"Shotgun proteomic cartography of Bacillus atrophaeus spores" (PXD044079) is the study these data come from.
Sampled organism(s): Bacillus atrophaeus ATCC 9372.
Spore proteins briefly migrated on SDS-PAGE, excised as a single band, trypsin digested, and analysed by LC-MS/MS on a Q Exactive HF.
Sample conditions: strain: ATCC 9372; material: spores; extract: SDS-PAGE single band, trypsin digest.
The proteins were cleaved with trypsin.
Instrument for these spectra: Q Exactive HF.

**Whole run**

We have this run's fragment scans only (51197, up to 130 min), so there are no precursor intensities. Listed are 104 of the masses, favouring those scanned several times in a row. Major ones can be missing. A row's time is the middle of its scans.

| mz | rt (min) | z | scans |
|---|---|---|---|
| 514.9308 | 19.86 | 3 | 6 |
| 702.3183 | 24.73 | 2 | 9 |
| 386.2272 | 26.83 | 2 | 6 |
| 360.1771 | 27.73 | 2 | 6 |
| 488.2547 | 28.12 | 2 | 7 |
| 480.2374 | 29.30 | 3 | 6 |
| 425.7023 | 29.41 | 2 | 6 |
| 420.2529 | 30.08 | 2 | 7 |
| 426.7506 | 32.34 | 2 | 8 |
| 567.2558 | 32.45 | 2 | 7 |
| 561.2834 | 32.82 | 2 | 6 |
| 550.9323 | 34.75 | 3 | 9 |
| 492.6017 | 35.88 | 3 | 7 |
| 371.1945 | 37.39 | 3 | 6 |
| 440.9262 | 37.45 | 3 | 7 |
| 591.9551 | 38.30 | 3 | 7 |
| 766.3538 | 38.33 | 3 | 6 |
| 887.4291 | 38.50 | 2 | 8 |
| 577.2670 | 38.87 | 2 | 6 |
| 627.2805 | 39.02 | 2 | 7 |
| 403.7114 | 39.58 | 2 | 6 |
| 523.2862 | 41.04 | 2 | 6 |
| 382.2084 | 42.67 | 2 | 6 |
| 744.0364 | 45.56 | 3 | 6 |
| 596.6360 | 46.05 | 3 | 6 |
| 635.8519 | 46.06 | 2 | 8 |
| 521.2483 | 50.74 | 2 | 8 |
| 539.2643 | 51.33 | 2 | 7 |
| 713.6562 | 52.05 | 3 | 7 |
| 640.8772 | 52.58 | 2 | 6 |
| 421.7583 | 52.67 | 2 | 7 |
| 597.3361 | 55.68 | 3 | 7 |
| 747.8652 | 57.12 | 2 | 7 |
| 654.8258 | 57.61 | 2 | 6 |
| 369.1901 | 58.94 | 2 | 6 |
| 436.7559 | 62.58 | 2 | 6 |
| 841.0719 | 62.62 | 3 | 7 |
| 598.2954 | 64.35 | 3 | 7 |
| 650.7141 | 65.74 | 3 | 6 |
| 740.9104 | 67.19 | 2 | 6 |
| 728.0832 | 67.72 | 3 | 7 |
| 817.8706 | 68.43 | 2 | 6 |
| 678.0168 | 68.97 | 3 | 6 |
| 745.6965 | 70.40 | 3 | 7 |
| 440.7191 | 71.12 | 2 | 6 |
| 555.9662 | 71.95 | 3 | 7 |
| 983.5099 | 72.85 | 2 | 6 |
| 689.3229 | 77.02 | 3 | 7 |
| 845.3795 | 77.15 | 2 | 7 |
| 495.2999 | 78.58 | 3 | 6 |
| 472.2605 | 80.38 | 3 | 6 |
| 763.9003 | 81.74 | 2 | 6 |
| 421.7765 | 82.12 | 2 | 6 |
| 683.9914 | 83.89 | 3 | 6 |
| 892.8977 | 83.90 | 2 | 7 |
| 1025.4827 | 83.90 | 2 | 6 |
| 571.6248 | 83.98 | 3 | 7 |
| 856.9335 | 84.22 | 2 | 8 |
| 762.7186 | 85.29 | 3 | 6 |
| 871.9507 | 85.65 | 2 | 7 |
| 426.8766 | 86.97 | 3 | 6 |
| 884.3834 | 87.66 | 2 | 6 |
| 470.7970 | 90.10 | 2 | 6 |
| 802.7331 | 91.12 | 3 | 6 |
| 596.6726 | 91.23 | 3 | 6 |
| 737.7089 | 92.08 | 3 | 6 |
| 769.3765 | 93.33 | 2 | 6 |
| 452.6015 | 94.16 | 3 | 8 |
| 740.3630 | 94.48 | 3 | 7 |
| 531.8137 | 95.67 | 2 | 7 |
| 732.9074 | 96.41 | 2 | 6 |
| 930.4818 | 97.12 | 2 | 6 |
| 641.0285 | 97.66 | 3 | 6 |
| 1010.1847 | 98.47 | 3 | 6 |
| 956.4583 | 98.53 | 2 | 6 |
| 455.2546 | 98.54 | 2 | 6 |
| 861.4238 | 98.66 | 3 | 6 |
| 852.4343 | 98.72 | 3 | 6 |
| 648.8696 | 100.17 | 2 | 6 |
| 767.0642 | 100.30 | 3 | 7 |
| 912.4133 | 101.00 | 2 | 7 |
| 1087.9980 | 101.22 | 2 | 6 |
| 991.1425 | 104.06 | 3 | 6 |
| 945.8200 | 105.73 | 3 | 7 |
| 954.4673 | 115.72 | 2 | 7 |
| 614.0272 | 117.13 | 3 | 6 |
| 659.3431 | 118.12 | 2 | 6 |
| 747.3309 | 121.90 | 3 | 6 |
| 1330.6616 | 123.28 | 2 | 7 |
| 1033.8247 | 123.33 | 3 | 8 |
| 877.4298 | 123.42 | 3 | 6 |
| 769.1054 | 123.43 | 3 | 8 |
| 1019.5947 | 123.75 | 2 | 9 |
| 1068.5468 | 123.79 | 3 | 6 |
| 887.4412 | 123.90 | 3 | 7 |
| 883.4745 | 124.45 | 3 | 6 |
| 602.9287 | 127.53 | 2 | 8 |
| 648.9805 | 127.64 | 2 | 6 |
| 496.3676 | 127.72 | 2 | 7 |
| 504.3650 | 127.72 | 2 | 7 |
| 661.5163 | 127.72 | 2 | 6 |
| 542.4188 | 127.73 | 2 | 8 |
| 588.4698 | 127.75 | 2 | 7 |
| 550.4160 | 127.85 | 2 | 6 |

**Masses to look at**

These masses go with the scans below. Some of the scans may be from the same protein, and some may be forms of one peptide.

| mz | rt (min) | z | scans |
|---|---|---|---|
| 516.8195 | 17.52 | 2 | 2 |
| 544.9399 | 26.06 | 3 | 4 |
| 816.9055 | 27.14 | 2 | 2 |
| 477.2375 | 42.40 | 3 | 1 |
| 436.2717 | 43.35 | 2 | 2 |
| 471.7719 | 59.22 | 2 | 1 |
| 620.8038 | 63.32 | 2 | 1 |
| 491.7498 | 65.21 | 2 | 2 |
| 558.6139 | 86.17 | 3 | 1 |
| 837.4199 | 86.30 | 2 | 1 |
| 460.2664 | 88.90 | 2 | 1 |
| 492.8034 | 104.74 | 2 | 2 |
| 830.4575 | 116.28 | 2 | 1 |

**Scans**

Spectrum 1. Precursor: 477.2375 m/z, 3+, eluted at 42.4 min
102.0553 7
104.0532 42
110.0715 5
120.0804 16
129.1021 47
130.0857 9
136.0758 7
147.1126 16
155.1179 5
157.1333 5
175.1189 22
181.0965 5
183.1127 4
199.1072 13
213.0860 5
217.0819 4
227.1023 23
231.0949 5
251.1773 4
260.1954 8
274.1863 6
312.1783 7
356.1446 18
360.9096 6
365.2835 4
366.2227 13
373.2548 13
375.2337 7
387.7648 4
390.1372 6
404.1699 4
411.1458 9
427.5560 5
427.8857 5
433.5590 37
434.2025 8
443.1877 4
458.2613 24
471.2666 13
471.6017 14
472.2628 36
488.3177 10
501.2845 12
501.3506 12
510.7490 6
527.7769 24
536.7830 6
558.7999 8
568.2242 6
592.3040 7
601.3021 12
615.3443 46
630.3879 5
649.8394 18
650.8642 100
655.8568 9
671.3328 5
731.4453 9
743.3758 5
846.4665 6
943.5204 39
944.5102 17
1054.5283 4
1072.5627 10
Fragment ions: y1 +R = 175.1189, y2 +V = 274.1863, y3 +V = 373.2548, y4 +K = 501.3506, y4(2+) = 251.1773, y5 +E = 630.3879, y6 +T = 731.4453, y6(2+) = 366.2227, y7 +D = 846.4665, y8 +P = 943.5204, y8(2+) = 472.2628, y9 +E = 1072.5627, y9(2+) = 536.7830, y10(2+) +E = 601.3021, y11(2+) +P = 649.8394, y11(3+) = 433.5590, y9-H2O(2+) = 527.7769, y10-H2O(2+) = 592.3040, int PEE = 356.1446, int TEKV = 458.2613, int PEEPD = 568.2242, immonium E = 102.0553, immonium M = 104.0532
Matches:
#1 MPEEPDTEKVVR (confident, 99%)
Source protein: Stage V sporulation protein AF (BATR1942_09970, A0ABM5LYJ0)

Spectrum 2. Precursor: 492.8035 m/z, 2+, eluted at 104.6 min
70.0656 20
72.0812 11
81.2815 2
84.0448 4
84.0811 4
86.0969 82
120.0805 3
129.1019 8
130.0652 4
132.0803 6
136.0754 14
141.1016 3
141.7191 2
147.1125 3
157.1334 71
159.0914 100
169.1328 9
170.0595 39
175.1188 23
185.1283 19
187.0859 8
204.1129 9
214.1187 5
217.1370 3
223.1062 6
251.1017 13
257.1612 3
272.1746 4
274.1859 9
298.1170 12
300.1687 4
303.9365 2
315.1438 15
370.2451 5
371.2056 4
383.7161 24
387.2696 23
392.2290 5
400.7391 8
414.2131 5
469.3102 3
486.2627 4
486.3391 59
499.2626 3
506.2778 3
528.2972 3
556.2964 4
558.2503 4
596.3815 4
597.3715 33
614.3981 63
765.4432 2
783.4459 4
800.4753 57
Fragment ions: y1 +R = 175.1188, y2 +V = 274.1859, y3 +L = 387.2696, y4 +V = 486.3391, y5 +Q = 614.3981, y6 +W = 800.4753, y6(2+) = 400.7391, b2 +AL = 185.1283, b3 +W = 371.2056, b4 +Q = 499.2626, y2-NH3 = 257.1612, y3-NH3 = 370.2451, y4-NH3 = 469.3102, y5-NH3 = 597.3715, y6-NH3 = 783.4459, y6-NH3(2+) = 392.2290, a2 = 157.1334, int LW-CO = 272.1746, int LW = 300.1687, int WQ = 315.1438, int WQV = 414.2131, immonium V = 72.0812, immonium Q-NH3 = 84.0448, immonium L/I = 86.0969, immonium W = 159.0914
Matches:
#1 ALWQVLVR (confident, 99%)
Source protein: Stage V sporulation protein AF (BATR1942_09970, A0ABM5LYJ0)

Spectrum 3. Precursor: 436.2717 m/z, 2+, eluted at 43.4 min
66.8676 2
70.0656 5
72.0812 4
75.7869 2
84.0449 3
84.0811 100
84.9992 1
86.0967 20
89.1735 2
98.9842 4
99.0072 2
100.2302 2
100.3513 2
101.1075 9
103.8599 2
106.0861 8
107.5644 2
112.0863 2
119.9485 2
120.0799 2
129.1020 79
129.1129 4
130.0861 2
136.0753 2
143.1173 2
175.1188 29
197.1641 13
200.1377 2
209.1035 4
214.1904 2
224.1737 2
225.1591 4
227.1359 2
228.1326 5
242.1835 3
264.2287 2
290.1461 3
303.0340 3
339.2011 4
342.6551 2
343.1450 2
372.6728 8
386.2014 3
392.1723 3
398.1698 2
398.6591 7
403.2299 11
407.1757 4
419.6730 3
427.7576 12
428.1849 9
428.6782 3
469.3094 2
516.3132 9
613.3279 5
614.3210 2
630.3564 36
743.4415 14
Fragment ions: y1 +R = 175.1188, y2 +D = 290.1461, y3 +L = 403.2299, y4 +I = 516.3132, y5 +N = 630.3564, y6 +L = 743.4415, b2 +KL = 242.1835, b4 +NI = 469.3094, y3-NH3 = 386.2014, y5-NH3 = 613.3279, b2-H2O = 224.1737, b2-NH3 = 225.1591, b3-NH3 = 339.2011, a1 = 101.1075, a2 = 214.1904, prec-NH3(2+) = 427.7576, immonium K-NH3 = 84.0811, immonium L/I = 86.0967, immonium R-NH3 = 112.0863, immonium R = 129.1129
Matches:
#1 KLNILDR (confident, 99%)
Source protein: Stage V sporulation protein AF (BATR1942_09970, A0ABM5LYJ0)

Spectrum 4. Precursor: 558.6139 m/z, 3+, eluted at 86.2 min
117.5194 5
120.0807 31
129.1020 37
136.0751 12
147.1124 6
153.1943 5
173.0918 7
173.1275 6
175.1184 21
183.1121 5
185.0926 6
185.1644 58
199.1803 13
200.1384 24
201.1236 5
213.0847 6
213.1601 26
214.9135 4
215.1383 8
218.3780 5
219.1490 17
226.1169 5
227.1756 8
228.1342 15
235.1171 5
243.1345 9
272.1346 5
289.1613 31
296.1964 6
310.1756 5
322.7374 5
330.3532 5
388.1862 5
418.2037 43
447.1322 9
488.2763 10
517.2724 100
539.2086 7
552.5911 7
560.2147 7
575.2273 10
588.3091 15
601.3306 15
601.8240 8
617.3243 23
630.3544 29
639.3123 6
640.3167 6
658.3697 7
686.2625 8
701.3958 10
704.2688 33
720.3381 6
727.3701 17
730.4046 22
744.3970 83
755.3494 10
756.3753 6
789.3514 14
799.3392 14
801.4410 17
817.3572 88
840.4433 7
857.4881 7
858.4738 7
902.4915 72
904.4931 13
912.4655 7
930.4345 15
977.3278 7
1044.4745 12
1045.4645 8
Fragment ions: y1 +R = 175.1184, y2 +N = 289.1613, y3 +E = 418.2037, y4 +V = 517.2724, y5 +I = 630.3544, y6 +N = 744.3970, y7 +I = 857.4881, b5 = 575.2273, b6 +E = 704.2688, b7 +L = 817.3572, b8 +I = 930.4345, b9 +N = 1044.4745, y2-NH3 = 272.1346, y6-NH3 = 727.3701, y7-NH3 = 840.4433, b6-H2O = 686.2625, b7-H2O = 799.3392, int IV-CO = 185.1644, int LI-CO = 199.1803, int IN-CO = 200.1384, int IV = 213.1601, int EL-CO = 215.1383, int LI = 227.1756, int IN = 228.1342, int EL = 243.1345, int EDSD = 447.1322
Matches:
#1 KEDSDELINIVENR (confident, 99%)
Source protein: Stage V sporulation protein AF (BATR1942_09970, A0ABM5LYJ0)

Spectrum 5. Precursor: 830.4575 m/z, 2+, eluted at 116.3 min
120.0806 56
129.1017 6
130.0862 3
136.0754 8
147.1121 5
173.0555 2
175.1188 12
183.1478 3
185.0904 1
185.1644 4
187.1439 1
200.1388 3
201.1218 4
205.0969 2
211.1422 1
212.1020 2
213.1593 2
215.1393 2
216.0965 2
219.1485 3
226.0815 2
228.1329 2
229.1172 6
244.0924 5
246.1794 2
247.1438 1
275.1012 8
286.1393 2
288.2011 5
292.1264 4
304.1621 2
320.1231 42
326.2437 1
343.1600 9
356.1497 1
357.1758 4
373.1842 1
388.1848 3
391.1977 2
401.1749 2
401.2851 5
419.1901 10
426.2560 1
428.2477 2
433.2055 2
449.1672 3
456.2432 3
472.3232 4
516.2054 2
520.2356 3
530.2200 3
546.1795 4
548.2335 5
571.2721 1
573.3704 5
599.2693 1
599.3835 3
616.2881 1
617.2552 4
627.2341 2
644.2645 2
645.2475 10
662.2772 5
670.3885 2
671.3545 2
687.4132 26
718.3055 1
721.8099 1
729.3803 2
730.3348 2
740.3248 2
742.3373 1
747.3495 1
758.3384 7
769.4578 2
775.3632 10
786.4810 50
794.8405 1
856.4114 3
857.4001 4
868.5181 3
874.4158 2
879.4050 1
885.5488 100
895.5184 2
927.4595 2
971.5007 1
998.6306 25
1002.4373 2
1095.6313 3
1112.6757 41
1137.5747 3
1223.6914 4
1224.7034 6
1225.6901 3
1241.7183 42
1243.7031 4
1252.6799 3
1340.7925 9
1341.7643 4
Fragment ions: y1 +R = 175.1188, y2 +I = 288.2011, y3 +L = 401.2851, y4 +A = 472.3232, y5 +T = 573.3704, y6 +N = 687.4132, y7 +V = 786.4810, y8 +V = 885.5488, y9 +I = 998.6306, y10 +N = 1112.6757, y11 +E = 1241.7183, y12 +V = 1340.7925, b2 +DG = 173.0555, b3 +F = 320.1231, b4 +V = 419.1901, b5 +E = 548.2335, b6 +N = 662.2772, b7 +I = 775.3632, y6-NH3 = 670.3885, y7-NH3 = 769.4578, y8-NH3 = 868.5181, b5-H2O = 530.2200, b6-H2O = 644.2645, b6-NH3 = 645.2475, b7-NH3 = 758.3384, b8-H2O = 856.4114, b8-NH3 = 857.4001, a3 = 292.1264, a4 = 391.1977, a5 = 520.2356, int IV-CO = 185.1644, int NI-CO = 200.1388, int VE-CO = 201.1218, int GF = 205.0969, int IV = 213.1593, int NT = 216.0965, int FV-CO = 219.1485, int EN-H2O = 226.0815, int NI = 228.1329, int VE = 229.1172, int EN = 244.0924, int FV = 247.1438, int GFV = 304.1621, int VEN = 343.1600, int ENI = 357.1758, int GFVE = 433.2055, int VENI = 456.2432, immonium F = 120.0806
Matches:
#1 DGFVENIVVNTALIR (confident, 99%)
Source protein: Stage V sporulation protein AF (BATR1942_09970, A0ABM5LYJ0)

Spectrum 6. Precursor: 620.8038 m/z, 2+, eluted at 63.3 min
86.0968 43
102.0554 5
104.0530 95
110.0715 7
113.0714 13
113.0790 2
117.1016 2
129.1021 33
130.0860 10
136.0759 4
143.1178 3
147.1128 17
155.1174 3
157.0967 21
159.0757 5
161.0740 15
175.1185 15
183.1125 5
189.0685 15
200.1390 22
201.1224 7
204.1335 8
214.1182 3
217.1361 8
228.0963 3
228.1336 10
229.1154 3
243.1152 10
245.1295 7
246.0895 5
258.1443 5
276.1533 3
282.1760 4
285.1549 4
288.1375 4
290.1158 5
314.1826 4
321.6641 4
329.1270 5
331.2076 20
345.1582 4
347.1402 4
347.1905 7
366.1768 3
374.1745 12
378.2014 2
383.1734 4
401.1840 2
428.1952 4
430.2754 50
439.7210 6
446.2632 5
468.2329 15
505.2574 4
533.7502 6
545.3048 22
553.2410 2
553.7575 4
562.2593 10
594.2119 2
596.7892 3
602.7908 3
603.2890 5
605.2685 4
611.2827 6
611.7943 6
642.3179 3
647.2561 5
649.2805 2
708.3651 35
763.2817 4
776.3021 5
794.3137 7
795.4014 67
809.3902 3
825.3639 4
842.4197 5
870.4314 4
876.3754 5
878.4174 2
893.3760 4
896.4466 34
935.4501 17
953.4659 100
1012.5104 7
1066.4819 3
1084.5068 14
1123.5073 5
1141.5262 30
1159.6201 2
Fragment ions: y1 +R = 175.1185, y3 +GV = 331.2076, y4 +V = 430.2754, y5 +D = 545.3048, y6 +Y = 708.3651, y7 +S = 795.4014, y8 +T = 896.4466, y9 +G = 953.4659, y10 +M = 1084.5068, y11 +G = 1141.5262, b2 +VG = 157.0967, b3 +M = 288.1375, b4 +G = 345.1582, b11 = 1066.4819, y3-NH3 = 314.1826, y8-H2O(2+) = 439.7210, y9-H2O = 935.4501, y9-H2O(2+) = 468.2329, y10-H2O(2+) = 533.7502, y11-H2O = 1123.5073, y11-H2O(2+) = 562.2593, b5-H2O = 428.1952, a2 = 129.1021, prec-H2O(2+) = 611.7943, int GT = 159.0757, int GM-CO = 161.0740, int GM = 189.0685, int GMG = 246.0895, int MGT = 290.1158, int GMGT = 347.1402, immonium M = 104.0530, immonium Y = 136.0759
Matches:
#1 VGMGTSYDVGVR (confident, 99%)
Source protein: Stage V sporulation protein AF (BATR1942_09970, A0ABM5LYJ0)
Looks chimeric with: KDM(ox)QDELLDLHDSVGK/3 at m/z 620.30, with y1 = 147.1128, y2 = 204.1335, y5 = 505.2574, y6 = 642.3179, y8 = 870.4314, b7 = 876.3754

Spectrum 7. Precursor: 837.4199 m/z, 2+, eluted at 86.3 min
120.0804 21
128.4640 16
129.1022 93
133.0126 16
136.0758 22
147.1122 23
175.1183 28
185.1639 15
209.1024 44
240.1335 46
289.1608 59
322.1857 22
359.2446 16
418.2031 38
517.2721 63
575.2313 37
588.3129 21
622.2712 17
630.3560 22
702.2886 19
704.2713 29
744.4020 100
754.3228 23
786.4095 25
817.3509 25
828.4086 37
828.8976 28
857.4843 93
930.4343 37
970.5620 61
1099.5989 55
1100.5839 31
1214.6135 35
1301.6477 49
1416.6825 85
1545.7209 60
Same neutral mass as scan 4, in a different charge state and at about the same time. Recurring here: scan 4's b8, y1, y2, y3, y4, y5, y6 and y7.
Fragment ions: y1 +R = 175.1183, y2 +N = 289.1608, y3 +E = 418.2031, y4 +V = 517.2721, y5 +I = 630.3560, y6 +N = 744.4020, y7 +I = 857.4843, y8 +L = 970.5620, y9 +E = 1099.5989, y10 +D = 1214.6135, y11 +S = 1301.6477, y12 +D = 1416.6825, y13 +E = 1545.7209, b5 = 575.2313, b6 +E = 704.2713, b7 +L = 817.3509, b8 +I = 930.4343, b2-H2O = 240.1335, prec-H2O(2+) = 828.4086, prec-NH3(2+) = 828.8976
Matches:
#1 KEDSDELINIVENR (confident, 99%)
Source protein: Stage V sporulation protein AF (BATR1942_09970, A0ABM5LYJ0)

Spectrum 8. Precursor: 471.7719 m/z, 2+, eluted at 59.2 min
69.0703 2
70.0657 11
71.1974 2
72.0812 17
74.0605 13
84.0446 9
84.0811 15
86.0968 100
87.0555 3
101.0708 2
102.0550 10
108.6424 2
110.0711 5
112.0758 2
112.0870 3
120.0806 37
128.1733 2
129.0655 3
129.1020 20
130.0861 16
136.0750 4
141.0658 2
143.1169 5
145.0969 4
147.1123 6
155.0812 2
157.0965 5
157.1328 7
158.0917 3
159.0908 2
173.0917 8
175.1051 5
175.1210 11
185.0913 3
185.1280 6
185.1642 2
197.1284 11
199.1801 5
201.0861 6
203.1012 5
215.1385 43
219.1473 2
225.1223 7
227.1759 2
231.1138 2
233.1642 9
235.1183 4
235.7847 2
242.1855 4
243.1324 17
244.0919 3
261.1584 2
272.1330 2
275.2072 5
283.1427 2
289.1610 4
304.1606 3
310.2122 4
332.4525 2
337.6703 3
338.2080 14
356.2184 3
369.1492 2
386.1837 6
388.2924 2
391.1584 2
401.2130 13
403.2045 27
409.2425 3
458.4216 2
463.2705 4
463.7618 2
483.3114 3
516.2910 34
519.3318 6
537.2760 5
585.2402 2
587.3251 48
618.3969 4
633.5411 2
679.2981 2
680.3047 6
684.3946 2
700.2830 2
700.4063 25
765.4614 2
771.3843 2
Fragment ions: y1 +R = 175.1210, y2 +N = 289.1610, y3 +N = 403.2045, y4 +I = 516.2910, y5 +A = 587.3251, y6 +L = 700.4063, b2 +EL = 243.1324, b3 +L = 356.2184, y1-NH3 = 158.0917, y2-NH3 = 272.1330, y3-NH3 = 386.1837, b2-H2O = 225.1223, b3-H2O = 338.2080, b4-H2O = 409.2425, a1 = 102.0550, a2 = 215.1385, int LA-CO = 157.1328, int LA = 185.1280, int LL-CO = 199.1801, int LL = 227.1759, immonium E-H2O = 84.0446, immonium L/I = 86.0968, immonium N = 87.0555, immonium R-NH3 = 112.0870
Matches:
#1 ELLAINNR (confident, 99%)
Source protein: Stage V sporulation protein AF (BATR1942_09970, A0ABM5LYJ0)

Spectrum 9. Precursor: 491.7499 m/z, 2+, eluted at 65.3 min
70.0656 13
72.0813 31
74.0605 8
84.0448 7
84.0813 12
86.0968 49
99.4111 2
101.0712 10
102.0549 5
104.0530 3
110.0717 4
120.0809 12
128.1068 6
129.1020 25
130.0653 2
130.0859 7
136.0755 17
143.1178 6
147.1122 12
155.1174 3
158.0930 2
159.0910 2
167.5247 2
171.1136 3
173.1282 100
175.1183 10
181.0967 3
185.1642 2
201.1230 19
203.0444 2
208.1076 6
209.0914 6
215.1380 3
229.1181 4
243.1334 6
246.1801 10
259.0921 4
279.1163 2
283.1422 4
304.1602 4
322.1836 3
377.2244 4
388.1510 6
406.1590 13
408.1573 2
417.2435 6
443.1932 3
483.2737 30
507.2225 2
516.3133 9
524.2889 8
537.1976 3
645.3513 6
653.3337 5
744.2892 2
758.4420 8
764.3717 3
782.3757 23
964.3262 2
Fragment ions: y1 +K = 147.1122, y2 +V = 246.1801, y3 +M = 377.2244, y4 +F = 524.2889, y5 +E = 653.3337, y6 +E = 782.3757, b2 +TV = 201.1230, y1-H2O = 129.1020, y1-NH3 = 130.0859, y6-H2O = 764.3717, a1 = 74.0605, a2 = 173.1282, int VE = 229.1181, int EE = 259.0921, int FM = 279.1163, int EEF-H2O = 388.1510, int EEF = 406.1590, int EFM = 408.1573, int EFMV = 507.2225, int EEFM = 537.1976, immonium V = 72.0813, immonium E-H2O = 84.0448, immonium K-NH3 = 84.0813, immonium E = 102.0549, immonium M = 104.0530, immonium F = 120.0809
Matches:
#1 TVEEFMVK (confident, 99%)
Source protein: Stage V sporulation protein AF (BATR1942_09970, A0ABM5LYJ0)

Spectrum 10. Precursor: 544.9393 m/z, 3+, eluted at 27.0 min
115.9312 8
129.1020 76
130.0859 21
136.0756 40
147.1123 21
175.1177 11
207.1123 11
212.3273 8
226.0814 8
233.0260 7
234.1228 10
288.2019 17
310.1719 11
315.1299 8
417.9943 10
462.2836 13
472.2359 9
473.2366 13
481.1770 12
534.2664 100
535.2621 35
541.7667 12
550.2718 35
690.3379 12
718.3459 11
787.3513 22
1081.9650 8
Fragment ions: y1 +K = 147.1123, y2 +Y = 310.1719, y3 +Y = 473.2366, y6 +NEA = 787.3513, y9(2+) +PSK = 550.2718, b4 = 534.2664, b6 +PS = 718.3459, y1-H2O = 129.1020, y1-NH3 = 130.0859, y9-NH3(2+) = 541.7667, b8-NH3(2+) = 472.2359, int NEA = 315.1299, immonium Y = 136.0756
Matches:
#1 VYRDPSKNEAYYK (confident, 99%)
Source protein: Stage V sporulation protein AF (BATR1942_09970, A0ABM5LYJ0)

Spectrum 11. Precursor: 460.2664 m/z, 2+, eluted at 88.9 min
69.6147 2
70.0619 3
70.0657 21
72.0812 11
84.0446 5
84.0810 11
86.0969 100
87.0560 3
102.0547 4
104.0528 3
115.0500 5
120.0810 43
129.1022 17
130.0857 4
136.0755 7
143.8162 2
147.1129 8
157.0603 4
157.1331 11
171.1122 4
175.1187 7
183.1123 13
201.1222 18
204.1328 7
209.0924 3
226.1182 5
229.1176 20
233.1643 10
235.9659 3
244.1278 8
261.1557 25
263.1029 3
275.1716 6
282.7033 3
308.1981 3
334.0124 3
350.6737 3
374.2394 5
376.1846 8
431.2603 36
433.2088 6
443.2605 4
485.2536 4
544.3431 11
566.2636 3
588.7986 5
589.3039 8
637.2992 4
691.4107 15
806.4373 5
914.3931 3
Fragment ions: y1 +K = 147.1129, y2 +N = 261.1557, y3 +L = 374.2394, y4 +G = 431.2603, y5 +I = 544.3431, y6 +F = 691.4107, y7 +D = 806.4373, b2 +LD = 229.1176, b3 +F = 376.1846, y1-H2O = 129.1022, y1-NH3 = 130.0857, y2-NH3 = 244.1278, a2 = 201.1222, int IG = 171.1122, int DF = 263.1029, int DFIG = 433.2088, immonium K-NH3 = 84.0810, immonium L/I = 86.0969, immonium N = 87.0560, immonium F = 120.0810
Matches:
#1 LDFIGLNK (confident, 99%)
Source protein: Stage V sporulation protein AF (BATR1942_09970, A0ABM5LYJ0)

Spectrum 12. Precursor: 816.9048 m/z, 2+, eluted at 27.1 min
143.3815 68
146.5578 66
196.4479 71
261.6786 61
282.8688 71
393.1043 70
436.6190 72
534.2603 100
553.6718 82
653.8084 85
Fragment ions: b4 = 534.2603, b11-NH3(2+) = 653.8084
Matches:
#1 VYRDPSKNEAYYK (possible, 60%)
Source protein: Stage V sporulation protein AF (BATR1942_09970, A0ABM5LYJ0), if the peptide is right

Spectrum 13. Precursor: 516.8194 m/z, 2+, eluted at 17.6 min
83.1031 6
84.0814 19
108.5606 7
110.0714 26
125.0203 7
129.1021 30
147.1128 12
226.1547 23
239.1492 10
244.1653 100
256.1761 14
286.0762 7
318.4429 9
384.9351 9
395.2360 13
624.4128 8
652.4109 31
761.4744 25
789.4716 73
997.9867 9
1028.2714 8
Fragment ions: y1 +K = 147.1128, y2 +P = 244.1653, b2 +VR = 256.1761, b6 = 652.4109, b7 +H = 789.4716, b7(2+) = 395.2360, y1-H2O = 129.1021, y2-H2O = 226.1547, b2-NH3 = 239.1492, a7 = 761.4744, immonium K-NH3 = 84.0814, immonium H = 110.0714
Matches:
#1 VRPSIVHPK (confident, 99%)
Source protein: Stage V sporulation protein AF (BATR1942_09970, A0ABM5LYJ0)

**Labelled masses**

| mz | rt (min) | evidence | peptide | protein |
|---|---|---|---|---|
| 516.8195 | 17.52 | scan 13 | VRPSIVHPK | Stage V sporulation protein AF (A0ABM5LYJ0) |
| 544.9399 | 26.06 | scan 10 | VYRDPSKNEAYYK | Stage V sporulation protein AF (A0ABM5LYJ0) |
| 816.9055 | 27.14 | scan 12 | VYRDPSKNEAYYK (uncertain) | Stage V sporulation protein AF (A0ABM5LYJ0), if the peptide is right |
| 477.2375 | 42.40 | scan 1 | MPEEPDTEKVVR | Stage V sporulation protein AF (A0ABM5LYJ0) |
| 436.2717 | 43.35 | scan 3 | KLNILDR | Stage V sporulation protein AF (A0ABM5LYJ0) |
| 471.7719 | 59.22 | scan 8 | ELLAINNR | Stage V sporulation protein AF (A0ABM5LYJ0) |
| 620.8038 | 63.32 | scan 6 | VGMGTSYDVGVR | Stage V sporulation protein AF (A0ABM5LYJ0) |
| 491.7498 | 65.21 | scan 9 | TVEEFMVK | Stage V sporulation protein AF (A0ABM5LYJ0) |
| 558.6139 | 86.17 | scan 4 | KEDSDELINIVENR | Stage V sporulation protein AF (A0ABM5LYJ0) |
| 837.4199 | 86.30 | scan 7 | KEDSDELINIVENR | Stage V sporulation protein AF (A0ABM5LYJ0) |
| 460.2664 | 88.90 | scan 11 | LDFIGLNK | Stage V sporulation protein AF (A0ABM5LYJ0) |
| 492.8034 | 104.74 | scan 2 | ALWQVLVR | Stage V sporulation protein AF (A0ABM5LYJ0) |
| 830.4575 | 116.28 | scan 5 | DGFVENIVVNTALIR | Stage V sporulation protein AF (A0ABM5LYJ0) |

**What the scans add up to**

- Scans 1, 2, 3, 4, 5, 6, 7, 8, 9, 10, 11 and 13: 11 peptides of Stage V sporulation protein AF (BATR1942_09970, A0ABM5LYJ0). These scans cover residues 11-23, 26-44, 66-87, 133-144, 148-162, 220-227, 323-330, 461-468 and 476-484 of its 493 residues. Scan 12 may belong here too.